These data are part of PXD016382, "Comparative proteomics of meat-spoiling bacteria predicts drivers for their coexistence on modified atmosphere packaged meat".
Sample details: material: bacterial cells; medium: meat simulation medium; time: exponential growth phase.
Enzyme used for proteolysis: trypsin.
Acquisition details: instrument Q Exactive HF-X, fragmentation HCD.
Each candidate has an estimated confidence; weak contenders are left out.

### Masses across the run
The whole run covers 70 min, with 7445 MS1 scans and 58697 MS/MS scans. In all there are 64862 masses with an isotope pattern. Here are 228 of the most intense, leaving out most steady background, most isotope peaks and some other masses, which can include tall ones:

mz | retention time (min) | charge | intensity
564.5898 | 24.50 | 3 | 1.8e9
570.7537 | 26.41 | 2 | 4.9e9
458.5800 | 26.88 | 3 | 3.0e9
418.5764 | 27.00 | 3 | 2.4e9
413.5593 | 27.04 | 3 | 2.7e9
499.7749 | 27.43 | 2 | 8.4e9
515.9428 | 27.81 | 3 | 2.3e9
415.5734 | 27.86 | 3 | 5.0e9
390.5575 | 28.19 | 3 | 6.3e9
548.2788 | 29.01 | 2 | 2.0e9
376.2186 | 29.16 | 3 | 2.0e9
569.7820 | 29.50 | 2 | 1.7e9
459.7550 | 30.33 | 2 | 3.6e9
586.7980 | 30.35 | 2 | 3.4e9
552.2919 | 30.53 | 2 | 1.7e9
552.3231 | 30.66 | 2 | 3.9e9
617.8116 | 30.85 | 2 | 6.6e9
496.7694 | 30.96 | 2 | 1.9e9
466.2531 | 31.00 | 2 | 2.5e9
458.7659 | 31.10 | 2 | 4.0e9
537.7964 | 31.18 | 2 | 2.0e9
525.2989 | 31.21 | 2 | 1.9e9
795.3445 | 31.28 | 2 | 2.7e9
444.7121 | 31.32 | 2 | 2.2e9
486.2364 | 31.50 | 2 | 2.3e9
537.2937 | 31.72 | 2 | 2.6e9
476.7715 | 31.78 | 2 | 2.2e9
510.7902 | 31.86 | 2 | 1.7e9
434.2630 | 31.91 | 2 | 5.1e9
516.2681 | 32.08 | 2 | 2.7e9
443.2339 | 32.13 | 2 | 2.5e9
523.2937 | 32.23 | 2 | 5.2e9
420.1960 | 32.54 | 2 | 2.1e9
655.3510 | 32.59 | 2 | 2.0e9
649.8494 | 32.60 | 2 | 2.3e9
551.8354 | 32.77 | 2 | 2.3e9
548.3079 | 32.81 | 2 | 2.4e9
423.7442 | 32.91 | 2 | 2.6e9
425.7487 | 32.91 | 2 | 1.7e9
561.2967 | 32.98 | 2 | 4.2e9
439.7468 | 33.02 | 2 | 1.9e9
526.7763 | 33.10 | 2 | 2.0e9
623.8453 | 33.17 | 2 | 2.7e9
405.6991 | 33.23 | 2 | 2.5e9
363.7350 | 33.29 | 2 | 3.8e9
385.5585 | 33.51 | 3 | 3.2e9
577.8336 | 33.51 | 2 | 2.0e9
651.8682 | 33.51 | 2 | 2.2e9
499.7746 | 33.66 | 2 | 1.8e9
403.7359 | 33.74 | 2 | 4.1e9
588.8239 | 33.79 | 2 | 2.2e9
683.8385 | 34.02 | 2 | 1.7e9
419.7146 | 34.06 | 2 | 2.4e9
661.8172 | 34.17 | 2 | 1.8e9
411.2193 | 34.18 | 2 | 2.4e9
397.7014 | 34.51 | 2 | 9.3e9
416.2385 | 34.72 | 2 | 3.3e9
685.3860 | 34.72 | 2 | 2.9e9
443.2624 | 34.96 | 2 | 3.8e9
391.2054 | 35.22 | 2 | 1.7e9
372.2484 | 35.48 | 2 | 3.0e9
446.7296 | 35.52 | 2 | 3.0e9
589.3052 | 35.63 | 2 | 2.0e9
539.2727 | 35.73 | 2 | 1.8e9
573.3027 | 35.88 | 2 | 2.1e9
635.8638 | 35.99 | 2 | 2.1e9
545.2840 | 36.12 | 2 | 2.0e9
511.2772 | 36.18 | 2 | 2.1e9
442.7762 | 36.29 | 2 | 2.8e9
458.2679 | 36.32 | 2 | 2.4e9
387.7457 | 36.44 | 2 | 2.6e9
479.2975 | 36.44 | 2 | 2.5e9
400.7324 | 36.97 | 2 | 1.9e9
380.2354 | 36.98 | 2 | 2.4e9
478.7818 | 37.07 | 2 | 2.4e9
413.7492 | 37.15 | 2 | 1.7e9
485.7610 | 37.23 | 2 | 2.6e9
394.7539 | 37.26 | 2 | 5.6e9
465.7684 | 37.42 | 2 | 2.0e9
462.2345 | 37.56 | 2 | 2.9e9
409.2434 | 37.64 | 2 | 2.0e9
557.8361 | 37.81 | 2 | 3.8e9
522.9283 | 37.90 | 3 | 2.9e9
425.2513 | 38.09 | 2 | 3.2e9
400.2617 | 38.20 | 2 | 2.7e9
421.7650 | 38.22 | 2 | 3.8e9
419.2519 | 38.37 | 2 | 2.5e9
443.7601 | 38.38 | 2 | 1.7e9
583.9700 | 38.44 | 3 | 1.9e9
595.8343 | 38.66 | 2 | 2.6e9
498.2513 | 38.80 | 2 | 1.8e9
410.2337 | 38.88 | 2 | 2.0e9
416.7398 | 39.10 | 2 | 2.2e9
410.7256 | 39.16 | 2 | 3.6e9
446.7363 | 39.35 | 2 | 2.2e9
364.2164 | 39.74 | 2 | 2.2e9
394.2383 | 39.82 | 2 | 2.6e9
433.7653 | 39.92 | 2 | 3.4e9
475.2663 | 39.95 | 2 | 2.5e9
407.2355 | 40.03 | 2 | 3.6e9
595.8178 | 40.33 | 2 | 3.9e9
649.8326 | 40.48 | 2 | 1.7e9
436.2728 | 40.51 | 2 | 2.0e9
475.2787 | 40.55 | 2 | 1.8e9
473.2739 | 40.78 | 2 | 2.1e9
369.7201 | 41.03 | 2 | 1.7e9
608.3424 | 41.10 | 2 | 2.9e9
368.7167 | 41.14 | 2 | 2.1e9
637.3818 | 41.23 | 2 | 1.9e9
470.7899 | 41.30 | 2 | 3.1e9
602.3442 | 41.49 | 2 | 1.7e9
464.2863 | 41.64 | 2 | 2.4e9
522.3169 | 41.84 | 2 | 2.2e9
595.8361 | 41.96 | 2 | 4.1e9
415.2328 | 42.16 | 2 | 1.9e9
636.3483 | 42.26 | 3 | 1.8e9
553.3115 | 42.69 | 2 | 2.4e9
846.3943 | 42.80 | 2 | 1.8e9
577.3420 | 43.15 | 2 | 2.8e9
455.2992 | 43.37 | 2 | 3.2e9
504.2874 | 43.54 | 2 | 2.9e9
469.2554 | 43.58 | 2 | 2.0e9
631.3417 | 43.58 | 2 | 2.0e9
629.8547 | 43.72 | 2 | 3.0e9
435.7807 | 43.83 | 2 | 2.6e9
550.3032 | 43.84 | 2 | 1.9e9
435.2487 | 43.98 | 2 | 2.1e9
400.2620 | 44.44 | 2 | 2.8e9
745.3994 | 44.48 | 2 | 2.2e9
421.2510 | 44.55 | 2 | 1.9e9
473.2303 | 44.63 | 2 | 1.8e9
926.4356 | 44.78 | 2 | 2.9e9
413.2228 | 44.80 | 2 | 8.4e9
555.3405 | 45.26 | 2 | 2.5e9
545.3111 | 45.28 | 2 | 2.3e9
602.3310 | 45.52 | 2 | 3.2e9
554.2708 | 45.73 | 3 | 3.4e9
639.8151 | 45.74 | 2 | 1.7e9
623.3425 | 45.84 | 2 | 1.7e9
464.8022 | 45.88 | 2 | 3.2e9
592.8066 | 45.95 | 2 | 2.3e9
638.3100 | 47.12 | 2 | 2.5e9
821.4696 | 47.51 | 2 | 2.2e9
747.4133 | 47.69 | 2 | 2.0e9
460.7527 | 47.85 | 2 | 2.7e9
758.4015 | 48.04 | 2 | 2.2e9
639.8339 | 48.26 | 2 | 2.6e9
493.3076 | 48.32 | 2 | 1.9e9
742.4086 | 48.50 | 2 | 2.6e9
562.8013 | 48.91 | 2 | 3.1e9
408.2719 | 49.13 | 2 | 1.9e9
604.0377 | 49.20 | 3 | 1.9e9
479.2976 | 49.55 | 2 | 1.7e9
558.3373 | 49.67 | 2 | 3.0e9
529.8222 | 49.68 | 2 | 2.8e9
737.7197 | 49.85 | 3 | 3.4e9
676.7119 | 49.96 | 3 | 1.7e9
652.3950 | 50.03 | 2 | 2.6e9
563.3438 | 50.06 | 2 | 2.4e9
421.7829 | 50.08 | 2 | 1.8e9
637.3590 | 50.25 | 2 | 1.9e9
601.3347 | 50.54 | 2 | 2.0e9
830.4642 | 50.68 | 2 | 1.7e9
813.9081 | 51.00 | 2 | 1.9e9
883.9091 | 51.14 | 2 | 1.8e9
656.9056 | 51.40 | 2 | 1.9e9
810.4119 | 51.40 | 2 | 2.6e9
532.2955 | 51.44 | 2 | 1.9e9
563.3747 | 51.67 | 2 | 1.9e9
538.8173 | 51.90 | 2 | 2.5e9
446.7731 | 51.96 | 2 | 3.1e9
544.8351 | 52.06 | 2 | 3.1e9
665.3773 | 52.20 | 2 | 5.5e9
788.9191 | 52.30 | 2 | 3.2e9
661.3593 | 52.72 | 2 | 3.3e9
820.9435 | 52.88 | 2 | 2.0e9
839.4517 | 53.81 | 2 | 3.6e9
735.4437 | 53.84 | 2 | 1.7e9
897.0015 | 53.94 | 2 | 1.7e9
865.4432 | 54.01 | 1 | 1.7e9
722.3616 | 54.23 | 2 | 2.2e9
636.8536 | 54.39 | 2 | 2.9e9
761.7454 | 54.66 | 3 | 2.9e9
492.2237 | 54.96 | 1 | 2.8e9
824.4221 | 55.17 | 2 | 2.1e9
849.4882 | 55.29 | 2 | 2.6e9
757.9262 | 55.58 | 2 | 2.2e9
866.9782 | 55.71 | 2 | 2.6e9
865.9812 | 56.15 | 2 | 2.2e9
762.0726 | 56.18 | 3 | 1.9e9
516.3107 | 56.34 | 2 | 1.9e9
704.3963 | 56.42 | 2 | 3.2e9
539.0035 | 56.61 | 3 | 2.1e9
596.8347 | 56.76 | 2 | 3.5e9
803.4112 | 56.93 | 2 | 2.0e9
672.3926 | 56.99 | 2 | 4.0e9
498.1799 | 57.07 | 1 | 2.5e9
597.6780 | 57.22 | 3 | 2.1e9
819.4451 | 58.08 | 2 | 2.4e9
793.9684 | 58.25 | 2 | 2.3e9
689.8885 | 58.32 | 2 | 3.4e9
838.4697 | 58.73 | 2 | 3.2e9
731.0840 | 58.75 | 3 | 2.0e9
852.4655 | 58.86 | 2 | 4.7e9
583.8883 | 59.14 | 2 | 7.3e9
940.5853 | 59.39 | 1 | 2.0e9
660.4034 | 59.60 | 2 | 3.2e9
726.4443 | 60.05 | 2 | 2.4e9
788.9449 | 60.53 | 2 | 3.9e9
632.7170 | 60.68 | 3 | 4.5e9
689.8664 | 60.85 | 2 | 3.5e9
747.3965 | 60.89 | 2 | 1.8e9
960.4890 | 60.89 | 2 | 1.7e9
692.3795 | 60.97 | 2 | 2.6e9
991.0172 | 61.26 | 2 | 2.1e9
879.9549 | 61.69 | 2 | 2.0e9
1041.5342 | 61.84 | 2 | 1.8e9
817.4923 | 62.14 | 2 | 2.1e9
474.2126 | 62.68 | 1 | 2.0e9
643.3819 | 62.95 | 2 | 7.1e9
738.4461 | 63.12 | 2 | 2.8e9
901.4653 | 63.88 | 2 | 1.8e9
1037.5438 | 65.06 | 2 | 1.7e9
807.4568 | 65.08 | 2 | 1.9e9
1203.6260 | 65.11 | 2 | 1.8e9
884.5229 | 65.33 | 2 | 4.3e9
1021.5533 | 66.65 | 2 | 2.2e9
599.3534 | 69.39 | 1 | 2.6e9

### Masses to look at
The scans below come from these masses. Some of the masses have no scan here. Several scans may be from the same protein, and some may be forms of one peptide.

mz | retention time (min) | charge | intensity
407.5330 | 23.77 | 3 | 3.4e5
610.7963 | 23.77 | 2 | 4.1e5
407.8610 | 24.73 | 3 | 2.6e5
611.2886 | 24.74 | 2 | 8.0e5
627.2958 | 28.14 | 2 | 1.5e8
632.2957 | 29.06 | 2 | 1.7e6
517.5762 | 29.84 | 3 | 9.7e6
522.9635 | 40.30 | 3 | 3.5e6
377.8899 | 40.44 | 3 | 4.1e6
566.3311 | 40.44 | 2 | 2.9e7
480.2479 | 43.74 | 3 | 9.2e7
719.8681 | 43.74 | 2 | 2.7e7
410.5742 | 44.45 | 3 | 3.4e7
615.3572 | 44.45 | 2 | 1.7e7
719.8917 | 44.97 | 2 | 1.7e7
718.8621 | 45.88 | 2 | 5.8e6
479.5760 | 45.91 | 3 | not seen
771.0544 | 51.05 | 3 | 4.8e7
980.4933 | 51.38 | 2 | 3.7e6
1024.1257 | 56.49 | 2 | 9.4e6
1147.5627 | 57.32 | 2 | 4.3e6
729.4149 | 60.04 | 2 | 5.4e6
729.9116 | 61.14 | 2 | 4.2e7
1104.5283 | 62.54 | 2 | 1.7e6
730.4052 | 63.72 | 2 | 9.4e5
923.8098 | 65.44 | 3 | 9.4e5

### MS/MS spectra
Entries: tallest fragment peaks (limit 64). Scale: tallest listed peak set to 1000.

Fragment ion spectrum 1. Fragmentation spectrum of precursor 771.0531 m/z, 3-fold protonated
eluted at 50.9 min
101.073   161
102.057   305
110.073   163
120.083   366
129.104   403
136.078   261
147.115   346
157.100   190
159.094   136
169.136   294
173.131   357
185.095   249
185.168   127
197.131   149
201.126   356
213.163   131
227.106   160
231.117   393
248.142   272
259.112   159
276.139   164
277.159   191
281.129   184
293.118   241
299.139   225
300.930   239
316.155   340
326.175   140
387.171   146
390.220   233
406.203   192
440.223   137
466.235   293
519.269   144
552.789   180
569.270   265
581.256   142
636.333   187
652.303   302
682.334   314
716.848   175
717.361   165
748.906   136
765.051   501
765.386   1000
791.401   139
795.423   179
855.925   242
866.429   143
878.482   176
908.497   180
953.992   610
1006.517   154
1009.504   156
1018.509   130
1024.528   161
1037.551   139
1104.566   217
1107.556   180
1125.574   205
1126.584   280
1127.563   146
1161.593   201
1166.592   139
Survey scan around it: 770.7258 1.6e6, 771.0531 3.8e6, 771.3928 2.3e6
Candidates, best first:
  QFEPVEGTEKEELLYEGWK [confident, 99%]
Source protein: a variant or close relative of Glycerol kinase (glpK, A0A1D2L4W1)
What each peak is: 147.115 = y1, 390.220 = y3, 682.334 = y5, 795.423 = y6, 908.497 = y7, 1037.551 = y8, 519.269 = y8++, 1166.592 = y9, 791.401 = y13++, 855.925 = y14++, 953.992 = y16++, 636.333 = y16+++, 1018.509 = y17++, 276.139 = b2, 129.104 = y1-H2O, 1009.504 = y17-H2O++, 259.112 = b2-NH3, 387.171 = b3-H2O, 1127.563 = b10-H2O, 101.073 = a1, 248.142 = a2, 765.051 = p-H2O+++, 765.386 = p-NH3+++, 326.175 = internal EPV, 406.203 = internal LYE, 102.057 = immonium E, 120.083 = immonium F, 136.078 = immonium Y, 159.094 = immonium W

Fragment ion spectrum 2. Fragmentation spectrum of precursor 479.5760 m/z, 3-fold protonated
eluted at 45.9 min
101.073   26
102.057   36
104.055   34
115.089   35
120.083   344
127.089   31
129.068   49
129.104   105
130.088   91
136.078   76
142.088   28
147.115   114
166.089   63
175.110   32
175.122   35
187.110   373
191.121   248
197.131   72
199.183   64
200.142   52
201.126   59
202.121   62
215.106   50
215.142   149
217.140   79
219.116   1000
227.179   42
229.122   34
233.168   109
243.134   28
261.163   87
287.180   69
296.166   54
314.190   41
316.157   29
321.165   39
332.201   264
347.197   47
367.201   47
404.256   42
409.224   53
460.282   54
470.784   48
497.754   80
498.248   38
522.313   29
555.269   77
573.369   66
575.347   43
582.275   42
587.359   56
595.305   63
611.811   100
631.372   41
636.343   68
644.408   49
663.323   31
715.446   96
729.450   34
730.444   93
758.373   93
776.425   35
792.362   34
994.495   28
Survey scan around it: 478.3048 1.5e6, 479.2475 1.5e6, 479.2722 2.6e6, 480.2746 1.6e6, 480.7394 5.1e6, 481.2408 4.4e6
Candidates, best first:
  DVIDSMEKDSGIK [confident, 99%]
Source protein: Glycerol kinase (glpK, A0A1D2L4W1)
What each peak is: 147.115 = y1, 404.256 = y4, 776.425 = y7, 994.495 = y9, 497.754 = y9++, 555.269 = y10++, 611.811 = y11++, 215.106 = b2, 129.104 = y1-H2O, 130.088 = y1-NH3, 187.110 = a2, 102.057 = immonium E, 104.055 = immonium M
Probably mixed in: EIAALLAEK/2 at m/z 479.29, with 347.197 = y3, 460.282 = y4, 573.369 = y5, 644.408 = y6, 715.446 = y7

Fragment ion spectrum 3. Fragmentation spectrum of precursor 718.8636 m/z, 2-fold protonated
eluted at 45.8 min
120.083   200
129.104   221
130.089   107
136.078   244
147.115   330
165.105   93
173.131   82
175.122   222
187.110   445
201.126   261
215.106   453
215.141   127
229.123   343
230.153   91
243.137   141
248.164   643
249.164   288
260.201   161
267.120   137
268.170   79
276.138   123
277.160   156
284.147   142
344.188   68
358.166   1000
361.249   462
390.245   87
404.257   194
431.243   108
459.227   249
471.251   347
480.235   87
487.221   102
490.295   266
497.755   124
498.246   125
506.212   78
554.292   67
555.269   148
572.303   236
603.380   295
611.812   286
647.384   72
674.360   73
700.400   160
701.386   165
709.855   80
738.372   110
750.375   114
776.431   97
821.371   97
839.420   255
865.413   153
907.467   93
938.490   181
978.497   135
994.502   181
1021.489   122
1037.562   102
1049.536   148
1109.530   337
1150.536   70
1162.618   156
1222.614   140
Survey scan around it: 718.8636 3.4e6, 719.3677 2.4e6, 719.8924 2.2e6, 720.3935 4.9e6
The same neutral mass as scan 2, at another charge and at about the same time. The peaks in common include scan 2's b2, y1, y4, y7, y9, y9++, y10++ and y11++.
Candidates, best first:
  DVIDSMEKDSGIK [confident, 99%]
Source protein: Glycerol kinase (glpK, A0A1D2L4W1)
What each peak is: 147.115 = y1, 260.201 = y2, 404.257 = y4, 647.384 = y6, 776.431 = y7, 907.467 = y8, 994.502 = y9, 497.755 = y9++, 1109.530 = y10, 555.269 = y10++, 1222.614 = y11, 611.812 = y11++, 215.106 = b2, 129.104 = y1-H2O, 130.089 = y1-NH3, 187.110 = a2, 709.855 = p-H2O++

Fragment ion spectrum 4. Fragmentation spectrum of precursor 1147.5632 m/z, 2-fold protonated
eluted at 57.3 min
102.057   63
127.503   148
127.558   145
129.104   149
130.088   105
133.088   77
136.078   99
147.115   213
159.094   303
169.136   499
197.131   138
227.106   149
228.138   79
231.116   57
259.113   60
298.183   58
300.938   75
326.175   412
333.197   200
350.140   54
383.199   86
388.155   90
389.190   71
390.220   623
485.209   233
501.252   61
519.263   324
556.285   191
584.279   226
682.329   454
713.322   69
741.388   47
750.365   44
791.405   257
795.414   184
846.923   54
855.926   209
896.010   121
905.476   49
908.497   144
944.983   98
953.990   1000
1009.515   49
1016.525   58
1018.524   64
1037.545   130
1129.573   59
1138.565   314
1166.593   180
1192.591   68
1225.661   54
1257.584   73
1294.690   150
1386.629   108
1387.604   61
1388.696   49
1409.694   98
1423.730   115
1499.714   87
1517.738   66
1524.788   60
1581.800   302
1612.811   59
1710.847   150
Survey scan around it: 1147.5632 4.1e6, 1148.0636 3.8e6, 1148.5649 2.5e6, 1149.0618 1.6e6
Relative to scan 1, this peptide measures about 17.03 Da lighter. Shared peaks include scan 1's y5, y6, y7, y8, y9, y13++, y14++ and y16++. Moved by the same mass: scan 1's b2 to 259.113.
Candidates, best first:
  [Gln->pyro-Glu]-QFEPVEGTEKEELLYEGWK [confident, 99%]
Source protein: a variant or close relative of Glycerol kinase (glpK, A0A1D2L4W1)
What each peak is: 147.115 = y1, 333.197 = y2, 390.220 = y3, 519.263 = y4, 682.329 = y5, 795.414 = y6, 908.497 = y7, 1037.545 = y8, 1166.593 = y9, 1294.690 = y10, 1423.730 = y11, 1524.788 = y12, 1581.800 = y13, 791.405 = y13++, 1710.847 = y14, 855.926 = y14++, 953.990 = y16++, 259.113 = b2, 388.155 = b3, 485.209 = b4, 584.279 = b5, 713.322 = b6, 1257.584 = b11, 1386.629 = b12, 1499.714 = b13, 750.365 = b13++, 1612.811 = b14, 129.104 = y1-H2O, 130.088 = y1-NH3, 501.252 = y4-H2O, 846.923 = y14-H2O++, 944.983 = y16-H2O++, 1009.515 = y17-H2O++, 231.116 = a2, 556.285 = a5, 1138.565 = p-H2O++, 169.136 = internal PV-CO, 197.131 = internal PV, 227.106 = internal EP, 326.175 = internal EPV, 350.140 = internal YEG, 383.199 = internal PVEG, 102.057 = immonium E, 136.078 = immonium Y, 159.094 = immonium W

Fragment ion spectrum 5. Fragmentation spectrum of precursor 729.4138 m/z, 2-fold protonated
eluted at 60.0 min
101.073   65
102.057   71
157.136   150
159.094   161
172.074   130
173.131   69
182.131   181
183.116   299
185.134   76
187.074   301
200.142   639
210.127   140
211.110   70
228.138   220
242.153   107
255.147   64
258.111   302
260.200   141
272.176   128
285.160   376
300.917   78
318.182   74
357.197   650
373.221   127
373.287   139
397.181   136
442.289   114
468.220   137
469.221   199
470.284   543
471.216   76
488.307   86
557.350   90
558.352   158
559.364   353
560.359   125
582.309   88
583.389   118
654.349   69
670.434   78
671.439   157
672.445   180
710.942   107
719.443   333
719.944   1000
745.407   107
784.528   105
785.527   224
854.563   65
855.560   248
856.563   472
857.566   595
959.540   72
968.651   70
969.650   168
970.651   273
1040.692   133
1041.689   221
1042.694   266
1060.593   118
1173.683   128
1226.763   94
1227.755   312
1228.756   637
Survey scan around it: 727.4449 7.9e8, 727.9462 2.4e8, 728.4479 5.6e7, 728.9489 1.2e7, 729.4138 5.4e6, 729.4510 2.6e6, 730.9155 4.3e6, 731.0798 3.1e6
Candidates, best first:
  NGLLTTLAWGINGK [fairly confident, 90%]
Source protein: Glycerol kinase (glpK, A0A1D2L4W1)
What each peak is: 318.182 = y3, 745.407 = y7, 959.540 = y9, 1060.593 = y10, 1173.683 = y11, 172.074 = b2, 285.160 = b3, 159.094 = immonium W

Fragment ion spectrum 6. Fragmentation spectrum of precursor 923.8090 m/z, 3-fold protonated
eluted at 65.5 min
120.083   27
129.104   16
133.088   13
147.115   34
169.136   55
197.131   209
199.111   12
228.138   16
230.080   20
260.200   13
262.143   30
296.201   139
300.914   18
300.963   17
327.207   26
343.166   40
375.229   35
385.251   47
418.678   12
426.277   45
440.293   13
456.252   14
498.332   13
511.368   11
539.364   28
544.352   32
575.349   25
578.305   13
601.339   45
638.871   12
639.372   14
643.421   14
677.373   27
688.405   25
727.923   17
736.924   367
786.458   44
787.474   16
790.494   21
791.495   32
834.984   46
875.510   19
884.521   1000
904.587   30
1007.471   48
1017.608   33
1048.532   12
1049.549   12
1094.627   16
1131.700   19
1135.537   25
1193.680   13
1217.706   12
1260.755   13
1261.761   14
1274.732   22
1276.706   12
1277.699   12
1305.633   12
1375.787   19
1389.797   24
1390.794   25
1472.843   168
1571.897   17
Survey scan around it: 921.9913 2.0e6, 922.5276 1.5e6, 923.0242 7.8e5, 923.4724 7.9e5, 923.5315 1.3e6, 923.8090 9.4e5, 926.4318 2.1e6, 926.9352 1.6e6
Candidates, best first:
  VDSTQGVYVVPAFVGLGAPYWDAEAR via the M+2 peak [tentative, 40%]
  KELTYYLEEYVGRETPLYFAER [doubtful, 5%]
  anything else [tentative, 55%]
Source protein: Glycerol kinase (glpK, A0A1D2L4W1), if the peptide is right
What each peak is for the leading candidate: 1007.471 = y8, 1135.537 = y10, 1305.633 = y12, 1048.532 = b10, 120.083 = immonium F

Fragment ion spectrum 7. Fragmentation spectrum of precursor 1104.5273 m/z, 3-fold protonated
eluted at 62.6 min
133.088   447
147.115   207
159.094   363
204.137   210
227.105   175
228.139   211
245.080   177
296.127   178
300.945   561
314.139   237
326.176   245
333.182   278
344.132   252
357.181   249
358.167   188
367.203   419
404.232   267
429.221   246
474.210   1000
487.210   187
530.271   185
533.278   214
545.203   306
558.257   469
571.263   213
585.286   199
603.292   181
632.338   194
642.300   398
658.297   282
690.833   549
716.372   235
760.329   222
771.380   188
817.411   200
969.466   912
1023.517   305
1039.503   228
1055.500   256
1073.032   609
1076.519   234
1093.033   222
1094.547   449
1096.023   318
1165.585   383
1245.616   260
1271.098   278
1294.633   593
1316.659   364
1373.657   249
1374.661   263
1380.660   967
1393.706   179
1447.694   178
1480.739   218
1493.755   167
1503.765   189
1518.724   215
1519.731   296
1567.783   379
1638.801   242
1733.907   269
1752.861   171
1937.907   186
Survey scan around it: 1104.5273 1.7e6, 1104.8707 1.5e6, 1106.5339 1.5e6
Candidates, best first:
  WDNELLEM[Oxidation]LN[Deamidated]VPESMLPEVHDSSYVYGK [fairly confident, 85%]
  anything else [doubtful, 15%]
Source protein: a variant or close relative of Glycerol kinase (glpK, A0A1D2L4W1)
What each peak is: 147.115 = y1, 204.137 = y2, 367.203 = y3, 716.372 = y6, 1055.500 = y9, 642.300 = y11++, 1380.660 = y12, 690.833 = y12++, 1493.755 = y13, 1937.907 = y17, 969.466 = y17++, 1076.519 = y19++, 1271.098 = y22++, 545.203 = b4, 658.297 = b5, 771.380 = b6, 1374.661 = b11, 296.127 = internal PES-H2O, 314.139 = internal PES, 326.176 = internal VPE, 357.181 = internal NEL, 429.221 = internal SMLP, 159.094 = immonium W

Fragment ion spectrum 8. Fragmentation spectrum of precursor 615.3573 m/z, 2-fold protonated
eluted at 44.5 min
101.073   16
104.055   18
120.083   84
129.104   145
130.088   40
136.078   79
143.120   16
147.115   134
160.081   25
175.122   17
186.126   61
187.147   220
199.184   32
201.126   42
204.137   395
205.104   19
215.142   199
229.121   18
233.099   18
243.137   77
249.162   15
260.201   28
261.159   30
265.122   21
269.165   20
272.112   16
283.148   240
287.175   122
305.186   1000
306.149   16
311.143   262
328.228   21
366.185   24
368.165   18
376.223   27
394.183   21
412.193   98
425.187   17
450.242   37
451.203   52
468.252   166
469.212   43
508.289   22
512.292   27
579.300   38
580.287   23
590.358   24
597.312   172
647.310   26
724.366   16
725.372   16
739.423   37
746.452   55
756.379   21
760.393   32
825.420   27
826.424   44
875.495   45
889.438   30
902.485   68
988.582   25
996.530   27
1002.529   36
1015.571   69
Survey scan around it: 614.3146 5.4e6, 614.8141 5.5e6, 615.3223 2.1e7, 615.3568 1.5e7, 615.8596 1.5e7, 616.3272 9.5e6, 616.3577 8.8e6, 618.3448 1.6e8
Candidates, best first:
  TLLYNIHDLK [confident, 99%]
Source protein: Glycerol kinase (glpK, A0A1D2L4W1)
What each peak is: 147.115 = y1, 260.201 = y2, 512.292 = y4, 739.423 = y6, 902.485 = y7, 1015.571 = y8, 508.289 = y8++, 215.142 = b2, 328.228 = b3, 129.104 = y1-H2O, 130.088 = y1-NH3, 187.147 = a2, 136.078 = immonium Y

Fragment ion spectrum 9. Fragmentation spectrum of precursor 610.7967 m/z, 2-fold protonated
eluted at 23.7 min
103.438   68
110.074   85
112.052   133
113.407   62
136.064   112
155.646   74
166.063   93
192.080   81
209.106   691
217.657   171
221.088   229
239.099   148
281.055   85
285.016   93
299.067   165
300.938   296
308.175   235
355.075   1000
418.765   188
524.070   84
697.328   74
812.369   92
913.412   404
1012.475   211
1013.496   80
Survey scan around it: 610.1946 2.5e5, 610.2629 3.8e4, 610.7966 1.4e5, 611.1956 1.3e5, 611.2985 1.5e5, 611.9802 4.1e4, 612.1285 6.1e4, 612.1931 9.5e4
Candidates, best first:
  AHVTDYSNASR [fairly confident, 90%]
Source protein: a variant or close relative of Glycerol kinase (glpK, A0A1D2L4W1)
What each peak is: 697.328 = y6, 812.369 = y7, 913.412 = y8, 1012.475 = y9, 209.106 = b2, 308.175 = b3, 110.074 = immonium H

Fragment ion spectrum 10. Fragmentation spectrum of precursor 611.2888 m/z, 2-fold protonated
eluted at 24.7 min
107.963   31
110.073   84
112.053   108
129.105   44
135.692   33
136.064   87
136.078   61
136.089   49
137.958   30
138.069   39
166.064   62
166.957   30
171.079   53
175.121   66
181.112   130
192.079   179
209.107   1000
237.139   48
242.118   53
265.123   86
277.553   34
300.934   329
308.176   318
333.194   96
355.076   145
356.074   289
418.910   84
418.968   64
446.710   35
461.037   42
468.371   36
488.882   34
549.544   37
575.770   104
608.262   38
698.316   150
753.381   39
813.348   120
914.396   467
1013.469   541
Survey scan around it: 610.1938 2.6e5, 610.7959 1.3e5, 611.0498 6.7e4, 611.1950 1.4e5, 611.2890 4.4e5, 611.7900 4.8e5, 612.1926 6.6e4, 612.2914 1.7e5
Compared with scan 9, the neutral mass is about 0.98 Da heavier. The peaks in common include that scan's b2 and b3. Shifted by that mass: that scan's y6 to 698.316, y7 to 813.348, y8 to 914.396, y9 to 1013.469.
Candidates, best first:
  AHVTDYSN[Deamidated]ASR [fairly confident, 95%]
Source protein: a variant or close relative of Glycerol kinase (glpK, A0A1D2L4W1)
What each peak is: 175.121 = y1, 333.194 = y3, 698.316 = y6, 813.348 = y7, 914.396 = y8, 1013.469 = y9, 575.770 = y10++, 209.107 = b2, 308.176 = b3, 181.112 = a2, 237.139 = internal HV, 110.073 = immonium H, 136.078 = immonium Y

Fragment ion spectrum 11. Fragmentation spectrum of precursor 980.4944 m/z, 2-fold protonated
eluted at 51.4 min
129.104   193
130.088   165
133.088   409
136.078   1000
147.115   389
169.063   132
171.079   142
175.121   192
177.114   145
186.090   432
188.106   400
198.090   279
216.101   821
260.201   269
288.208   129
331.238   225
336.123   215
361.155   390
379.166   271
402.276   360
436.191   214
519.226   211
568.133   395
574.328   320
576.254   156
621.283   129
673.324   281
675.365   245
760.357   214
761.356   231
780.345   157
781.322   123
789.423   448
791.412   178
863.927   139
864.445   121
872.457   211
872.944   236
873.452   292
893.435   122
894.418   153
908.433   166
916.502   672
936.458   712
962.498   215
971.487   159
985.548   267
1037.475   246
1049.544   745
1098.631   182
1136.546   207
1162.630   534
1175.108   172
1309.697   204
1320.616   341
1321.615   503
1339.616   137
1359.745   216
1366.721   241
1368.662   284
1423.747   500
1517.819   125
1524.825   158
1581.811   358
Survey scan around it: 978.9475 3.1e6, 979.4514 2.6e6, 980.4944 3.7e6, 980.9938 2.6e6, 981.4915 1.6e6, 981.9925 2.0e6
Candidates, best first:
  NTYGTGGFLLM[Oxidation]NTGDAAIK [confident, 99%]
Source protein: a variant or close relative of Glycerol kinase (glpK, A0A1D2L4W1)
What each peak is: 147.115 = y1, 260.201 = y2, 331.238 = y3, 402.276 = y4, 574.328 = y6, 789.423 = y8, 936.458 = y9, 1049.544 = y10, 1162.630 = y11, 1309.697 = y12, 1366.721 = y13, 1423.747 = y14, 1581.811 = y16, 791.412 = y16++, 872.944 = y17++, 216.101 = b2, 379.166 = b3, 436.191 = b4, 129.104 = y1-H2O, 130.088 = y1-NH3, 872.457 = y9-CH4SO, 985.548 = y10-CH4SO, 1098.631 = y11-CH4SO, 1359.745 = y14-CH4SO, 1517.819 = y16-CH4SO, 198.090 = b2-H2O, 361.155 = b3-H2O, 519.226 = b5-H2O, 576.254 = b6-H2O, 780.345 = b8-H2O, 781.322 = b8-NH3, 893.435 = b9-H2O, 894.418 = b9-NH3, 188.106 = a2, 971.487 = p-H2O++, 136.078 = immonium Y, 873.452 = y17++ 13C

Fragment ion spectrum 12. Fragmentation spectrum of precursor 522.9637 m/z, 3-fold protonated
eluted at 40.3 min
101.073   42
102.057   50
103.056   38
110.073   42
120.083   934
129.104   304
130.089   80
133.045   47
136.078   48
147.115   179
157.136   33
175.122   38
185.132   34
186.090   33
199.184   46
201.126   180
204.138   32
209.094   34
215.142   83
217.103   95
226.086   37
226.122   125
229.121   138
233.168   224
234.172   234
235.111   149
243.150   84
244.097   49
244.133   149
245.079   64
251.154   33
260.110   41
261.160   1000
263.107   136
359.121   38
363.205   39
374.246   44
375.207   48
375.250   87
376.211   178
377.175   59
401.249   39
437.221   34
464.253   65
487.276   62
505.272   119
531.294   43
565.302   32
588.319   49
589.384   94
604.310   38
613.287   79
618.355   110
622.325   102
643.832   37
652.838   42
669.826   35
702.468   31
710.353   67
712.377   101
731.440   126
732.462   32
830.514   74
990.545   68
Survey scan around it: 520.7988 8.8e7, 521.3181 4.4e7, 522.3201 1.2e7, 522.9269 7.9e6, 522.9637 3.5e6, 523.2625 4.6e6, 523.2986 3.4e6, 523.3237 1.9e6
Candidates, best first:
  KYILAIDQGTTSTR [tentative, 45%]
  KYILALDQGTTSTR [tentative, 45%]
Source protein: Glycerol kinase (glpK, A0A1D2L4W1)
What each peak is for the leading candidate: 175.122 = y1, 363.205 = y3, 464.253 = y4, 565.302 = y5, 622.325 = y6, 589.384 = b5, 702.468 = b6, 604.310 = y6-H2O, 101.073 = immonium Q, 136.078 = immonium Y
Probably mixed in: FDENAC[Carbamidomethyl]VIIKDDK/3 at m/z 522.93, with 147.115 = y1, 263.107 = b2, 377.175 = y3, 505.272 = y4, 618.355 = y5, 731.440 = y6, 830.514 = y7, 990.545 = y8

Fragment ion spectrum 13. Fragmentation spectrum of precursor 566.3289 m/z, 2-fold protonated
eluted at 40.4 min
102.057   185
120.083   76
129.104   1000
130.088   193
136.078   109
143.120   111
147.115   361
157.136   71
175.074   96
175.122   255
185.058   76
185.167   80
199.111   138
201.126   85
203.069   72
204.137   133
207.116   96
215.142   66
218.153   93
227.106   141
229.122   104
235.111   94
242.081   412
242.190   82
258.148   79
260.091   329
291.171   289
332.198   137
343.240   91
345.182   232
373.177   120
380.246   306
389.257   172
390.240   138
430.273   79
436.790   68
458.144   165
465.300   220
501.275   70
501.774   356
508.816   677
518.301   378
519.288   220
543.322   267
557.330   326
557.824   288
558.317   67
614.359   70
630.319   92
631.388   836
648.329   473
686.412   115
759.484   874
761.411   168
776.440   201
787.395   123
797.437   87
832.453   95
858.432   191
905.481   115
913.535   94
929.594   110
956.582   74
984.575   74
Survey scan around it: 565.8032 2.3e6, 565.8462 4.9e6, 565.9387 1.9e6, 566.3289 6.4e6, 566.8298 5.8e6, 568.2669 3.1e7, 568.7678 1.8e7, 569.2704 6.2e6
Candidates, best first:
  DSGIKLETLR [confident, 99%]
Source protein: Glycerol kinase (glpK, A0A1D2L4W1)
What each peak is: 175.122 = y1, 389.257 = y3, 518.301 = y4, 631.388 = y5, 759.484 = y6, 380.246 = y6++, 436.790 = y7++, 929.594 = y8, 465.300 = y8++, 508.816 = y9++, 203.069 = b2, 260.091 = b3, 373.177 = b4, 501.275 = b5, 614.359 = b6, 185.058 = b2-H2O, 242.081 = b3-H2O, 175.074 = a2, 345.182 = a4, 557.330 = p-H2O++, 258.148 = internal SGI, 102.057 = immonium E

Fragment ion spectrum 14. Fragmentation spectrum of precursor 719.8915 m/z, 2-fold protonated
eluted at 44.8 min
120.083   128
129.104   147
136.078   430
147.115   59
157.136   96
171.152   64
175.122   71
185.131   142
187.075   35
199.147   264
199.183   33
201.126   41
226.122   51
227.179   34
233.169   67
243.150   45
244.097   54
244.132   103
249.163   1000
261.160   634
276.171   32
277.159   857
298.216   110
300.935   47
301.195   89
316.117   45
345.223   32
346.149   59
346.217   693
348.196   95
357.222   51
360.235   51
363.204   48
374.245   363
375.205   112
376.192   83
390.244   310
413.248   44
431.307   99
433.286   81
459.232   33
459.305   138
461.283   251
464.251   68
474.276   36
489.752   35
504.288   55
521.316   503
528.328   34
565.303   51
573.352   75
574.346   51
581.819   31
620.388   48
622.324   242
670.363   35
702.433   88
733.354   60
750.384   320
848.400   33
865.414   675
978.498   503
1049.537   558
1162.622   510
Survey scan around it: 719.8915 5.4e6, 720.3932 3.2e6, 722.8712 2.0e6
Candidates, best first:
  YILAIDQGTTSTR [tentative, 50%]
  YILALDQGTTSTR [tentative, 50%]
Source protein: Glycerol kinase (glpK, A0A1D2L4W1)
What each peak is for the leading candidate: 175.122 = y1, 276.171 = y2, 363.204 = y3, 464.251 = y4, 565.303 = y5, 622.324 = y6, 750.384 = y7, 865.414 = y8, 978.498 = y9, 489.752 = y9++, 1049.537 = y10, 1162.622 = y11, 581.819 = y11++, 277.159 = b2, 390.244 = b3, 461.283 = b4, 733.354 = y7-NH3, 249.163 = a2, 433.286 = a4, 157.136 = internal LA-CO, 185.131 = internal LA, 199.183 = internal IL-CO, 227.179 = internal IL, 244.097 = internal DQ, 298.216 = internal ILA, 413.248 = internal LAID, 136.078 = immonium Y

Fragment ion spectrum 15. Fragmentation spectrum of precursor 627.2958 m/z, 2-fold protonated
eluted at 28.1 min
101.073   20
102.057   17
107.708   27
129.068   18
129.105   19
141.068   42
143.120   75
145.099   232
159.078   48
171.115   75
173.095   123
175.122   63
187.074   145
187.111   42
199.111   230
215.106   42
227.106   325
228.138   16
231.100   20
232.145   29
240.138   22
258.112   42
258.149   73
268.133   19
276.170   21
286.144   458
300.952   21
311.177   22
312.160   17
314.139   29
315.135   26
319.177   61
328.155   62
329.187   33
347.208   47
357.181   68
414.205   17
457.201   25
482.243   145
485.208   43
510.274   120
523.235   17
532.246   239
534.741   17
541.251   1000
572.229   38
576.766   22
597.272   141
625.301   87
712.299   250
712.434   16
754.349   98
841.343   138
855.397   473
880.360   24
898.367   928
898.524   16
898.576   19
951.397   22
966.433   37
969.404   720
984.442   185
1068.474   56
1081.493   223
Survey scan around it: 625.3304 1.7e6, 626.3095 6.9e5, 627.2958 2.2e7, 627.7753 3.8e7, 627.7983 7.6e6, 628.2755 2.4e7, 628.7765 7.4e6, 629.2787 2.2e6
Candidates, best first:
  TAPETEDYATR [confident, 99%]
Source protein: a variant or close relative of Glycerol kinase (glpK, A0A1D2L4W1)
What each peak is: 175.122 = y1, 276.170 = y2, 347.208 = y3, 510.274 = y4, 625.301 = y5, 754.349 = y6, 855.397 = y7, 984.442 = y8, 1081.493 = y9, 541.251 = y9++, 576.766 = y10++, 173.095 = b2, 966.433 = y8-H2O, 532.246 = y9-H2O++, 145.099 = a2, 328.155 = internal PET, 457.201 = internal PETE, 572.229 = internal PETED, 102.057 = immonium E

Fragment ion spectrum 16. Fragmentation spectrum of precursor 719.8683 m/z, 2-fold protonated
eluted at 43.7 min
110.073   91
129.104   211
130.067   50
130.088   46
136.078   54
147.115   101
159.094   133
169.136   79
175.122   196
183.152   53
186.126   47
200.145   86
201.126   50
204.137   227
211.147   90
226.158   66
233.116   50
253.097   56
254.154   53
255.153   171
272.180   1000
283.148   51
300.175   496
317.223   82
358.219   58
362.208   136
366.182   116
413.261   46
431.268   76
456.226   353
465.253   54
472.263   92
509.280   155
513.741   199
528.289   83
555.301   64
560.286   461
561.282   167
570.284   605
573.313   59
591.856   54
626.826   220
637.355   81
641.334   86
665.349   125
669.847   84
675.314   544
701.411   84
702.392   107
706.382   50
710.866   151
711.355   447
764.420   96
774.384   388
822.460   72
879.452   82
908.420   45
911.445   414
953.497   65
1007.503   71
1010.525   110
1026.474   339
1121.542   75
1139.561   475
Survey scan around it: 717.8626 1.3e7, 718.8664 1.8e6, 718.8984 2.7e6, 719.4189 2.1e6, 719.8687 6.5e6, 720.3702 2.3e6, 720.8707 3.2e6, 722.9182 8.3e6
Candidates, best first:
  WILDHVDGAQER [confident, 99%]
Source protein: Glycerol kinase (glpK, A0A1D2L4W1)
What each peak is: 175.122 = y1, 560.286 = y5, 675.314 = y6, 774.384 = y7, 911.445 = y8, 456.226 = y8++, 1026.474 = y9, 513.741 = y9++, 1139.561 = y10, 570.284 = y10++, 626.826 = y11++, 300.175 = b2, 413.261 = b3, 528.289 = b4, 665.349 = b5, 764.420 = b6, 879.452 = b7, 1007.503 = b9, 1121.542 = y10-H2O, 561.282 = y10-H2O++, 272.180 = a2, 637.355 = a5, 710.866 = p-H2O++, 711.355 = p-NH3++, 253.097 = internal DH, 366.182 = internal LDH, 465.253 = internal LDHV, 110.073 = immonium H, 159.094 = immonium W

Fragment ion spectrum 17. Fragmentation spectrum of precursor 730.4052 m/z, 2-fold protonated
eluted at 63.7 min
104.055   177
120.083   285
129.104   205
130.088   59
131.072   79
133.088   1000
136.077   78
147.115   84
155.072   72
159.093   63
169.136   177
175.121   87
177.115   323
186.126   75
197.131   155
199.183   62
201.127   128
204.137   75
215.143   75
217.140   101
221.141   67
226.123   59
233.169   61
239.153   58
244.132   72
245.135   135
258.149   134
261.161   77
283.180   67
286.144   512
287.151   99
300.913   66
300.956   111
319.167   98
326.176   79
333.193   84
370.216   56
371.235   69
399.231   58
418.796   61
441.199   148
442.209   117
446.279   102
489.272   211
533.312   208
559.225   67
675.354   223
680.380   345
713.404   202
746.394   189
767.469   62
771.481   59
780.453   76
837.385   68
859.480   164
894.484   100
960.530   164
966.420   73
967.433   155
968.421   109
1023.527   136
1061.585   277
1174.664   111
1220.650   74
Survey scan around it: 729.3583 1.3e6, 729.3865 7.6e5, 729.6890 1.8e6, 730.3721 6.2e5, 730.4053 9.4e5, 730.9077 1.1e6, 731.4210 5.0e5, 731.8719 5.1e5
Candidates, best first:
  N[Deamidated]GLLTTLAWGIDGK [confident, 98%]
Source protein: Glycerol kinase (glpK, A0A1D2L4W1) (or a close relative)
What each peak is: 147.115 = y1, 204.137 = y2, 319.167 = y3, 489.272 = y5, 675.354 = y6, 746.394 = y7, 859.480 = y8, 960.530 = y9, 1061.585 = y10, 1174.664 = y11, 286.144 = b3, 399.231 = b4, 129.104 = y1-H2O, 130.088 = y1-NH3, 186.126 = y2-H2O, 258.149 = a3, 371.235 = a4, 159.093 = immonium W

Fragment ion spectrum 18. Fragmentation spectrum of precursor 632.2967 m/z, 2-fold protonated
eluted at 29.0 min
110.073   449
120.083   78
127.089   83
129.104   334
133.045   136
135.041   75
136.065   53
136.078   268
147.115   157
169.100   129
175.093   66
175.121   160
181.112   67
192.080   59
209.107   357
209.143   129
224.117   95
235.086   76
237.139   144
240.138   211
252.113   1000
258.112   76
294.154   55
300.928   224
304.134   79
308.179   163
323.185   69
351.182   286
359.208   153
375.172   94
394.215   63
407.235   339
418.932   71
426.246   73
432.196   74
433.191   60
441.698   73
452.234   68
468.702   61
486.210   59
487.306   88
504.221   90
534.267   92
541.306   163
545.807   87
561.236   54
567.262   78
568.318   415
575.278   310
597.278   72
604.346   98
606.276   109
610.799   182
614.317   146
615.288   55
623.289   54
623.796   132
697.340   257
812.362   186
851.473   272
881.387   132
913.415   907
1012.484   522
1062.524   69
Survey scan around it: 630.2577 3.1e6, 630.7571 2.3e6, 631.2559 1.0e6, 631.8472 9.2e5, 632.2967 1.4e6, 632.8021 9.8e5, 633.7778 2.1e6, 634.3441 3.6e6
Relative to scan 9, this peptide measures about 43.00 Da heavier. The peaks in common include scan 9's y6, y7, y8 and y9. Moved by the same mass: that scan's b2 to 252.113, b3 to 351.182.
Candidates, best first:
  [Carbamyl]-AHVTDYSNASR [fairly confident, 85%]
  anything else [doubtful, 15%]
Source protein: a variant or close relative of Glycerol kinase (glpK, A0A1D2L4W1)
What each peak is: 175.121 = y1, 534.267 = y5, 697.340 = y6, 812.362 = y7, 913.415 = y8, 1012.484 = y9, 575.278 = y10++, 252.113 = b2, 351.182 = b3, 452.234 = b4, 567.262 = b5, 224.117 = a2, 323.185 = a3, 623.289 = p-H2O++, 209.143 = internal HV-CO, 237.139 = internal HV, 110.073 = immonium H, 136.078 = immonium Y

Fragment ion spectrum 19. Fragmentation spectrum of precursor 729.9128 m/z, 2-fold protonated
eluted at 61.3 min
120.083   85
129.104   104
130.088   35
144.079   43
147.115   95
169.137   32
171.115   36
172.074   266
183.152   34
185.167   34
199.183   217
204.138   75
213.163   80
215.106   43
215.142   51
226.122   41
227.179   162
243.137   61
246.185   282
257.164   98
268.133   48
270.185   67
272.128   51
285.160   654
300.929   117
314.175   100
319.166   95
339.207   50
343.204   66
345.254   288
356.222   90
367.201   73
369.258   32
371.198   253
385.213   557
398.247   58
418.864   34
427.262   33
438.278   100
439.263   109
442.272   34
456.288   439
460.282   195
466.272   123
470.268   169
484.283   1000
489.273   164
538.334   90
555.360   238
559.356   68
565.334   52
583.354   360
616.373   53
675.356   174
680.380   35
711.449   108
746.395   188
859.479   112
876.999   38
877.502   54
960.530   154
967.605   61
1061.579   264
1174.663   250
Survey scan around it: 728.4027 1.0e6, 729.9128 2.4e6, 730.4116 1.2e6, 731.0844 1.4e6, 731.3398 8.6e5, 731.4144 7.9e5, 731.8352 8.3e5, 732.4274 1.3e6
Compared with scan 17, the neutral mass is about 0.98 Da lighter. Recurring here: that scan's y3, y5, y6, y7, y8, y9, y10 and y11. Moved by the same mass: scan 17's b3 to 285.160, b4 to 398.247.
Candidates, best first:
  NGLLTTLAWGIDGK [confident, 99%]
Source protein: Glycerol kinase (glpK, A0A1D2L4W1) (or a close relative)
What each peak is: 147.115 = y1, 204.138 = y2, 319.166 = y3, 489.273 = y5, 675.356 = y6, 746.395 = y7, 859.479 = y8, 960.530 = y9, 1061.579 = y10, 1174.663 = y11, 172.074 = b2, 285.160 = b3, 398.247 = b4, 129.104 = y1-H2O, 130.088 = y1-NH3, 268.133 = b3-NH3, 144.079 = a2, 257.164 = a3

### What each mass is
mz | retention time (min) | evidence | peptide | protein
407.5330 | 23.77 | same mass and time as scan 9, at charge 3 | AHVTDYSNASR | a variant or close relative of glpK
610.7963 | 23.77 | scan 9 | AHVTDYSNASR | a variant or close relative of glpK
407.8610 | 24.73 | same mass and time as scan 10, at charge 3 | AHVTDYSN[Deamidated]ASR | a variant or close relative of glpK
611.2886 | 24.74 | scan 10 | AHVTDYSN[Deamidated]ASR | a variant or close relative of glpK
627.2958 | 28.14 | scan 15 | TAPETEDYATR | a variant or close relative of glpK
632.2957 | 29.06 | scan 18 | [Carbamyl]-AHVTDYSNASR | a variant or close relative of glpK
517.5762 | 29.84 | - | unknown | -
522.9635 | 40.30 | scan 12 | KYILAIDQGTTSTR (I or L uncertain) | glpK
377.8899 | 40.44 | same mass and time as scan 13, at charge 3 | DSGIKLETLR | glpK
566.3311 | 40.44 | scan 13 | DSGIKLETLR | glpK
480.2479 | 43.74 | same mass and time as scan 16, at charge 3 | WILDHVDGAQER | glpK
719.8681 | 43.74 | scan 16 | WILDHVDGAQER | glpK
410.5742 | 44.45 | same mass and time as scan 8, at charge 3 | TLLYNIHDLK | glpK
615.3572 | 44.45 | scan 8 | TLLYNIHDLK | glpK
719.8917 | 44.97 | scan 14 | YILAIDQGTTSTR (I or L uncertain) | glpK
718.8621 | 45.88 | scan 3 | DVIDSMEKDSGIK | glpK
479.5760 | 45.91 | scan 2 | DVIDSMEKDSGIK | glpK
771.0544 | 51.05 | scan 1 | QFEPVEGTEKEELLYEGWK | a variant or close relative of glpK
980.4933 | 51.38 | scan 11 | NTYGTGGFLLM[Oxidation]NTGDAAIK | a variant or close relative of glpK
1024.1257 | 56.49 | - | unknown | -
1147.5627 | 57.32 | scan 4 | [Gln->pyro-Glu]-QFEPVEGTEKEELLYEGWK | a variant or close relative of glpK
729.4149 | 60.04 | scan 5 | NGLLTTLAWGINGK | glpK
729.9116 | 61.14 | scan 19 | NGLLTTLAWGIDGK | glpK (or a close relative)
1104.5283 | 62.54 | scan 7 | WDNELLEM[Oxidation]LN[Deamidated]VPESMLPEVHDSSYVYGK | a variant or close relative of glpK
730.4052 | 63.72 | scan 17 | N[Deamidated]GLLTTLAWGIDGK | glpK (or a close relative)
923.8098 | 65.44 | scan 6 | VDSTQGVYVVPAFVGLGAPYWDAEAR via the M+2 peak (only a guess) | glpK, if the peptide is right

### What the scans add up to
- Scans 1, 2, 3, 4, 5, 7, 8, 9, 10, 11, 12, 13, 14, 15, 16, 17, 18 and 19: 13 peptides of Glycerol kinase (glpK, A0A1D2L4W1) or of its close relatives. Scan 6 may belong here too.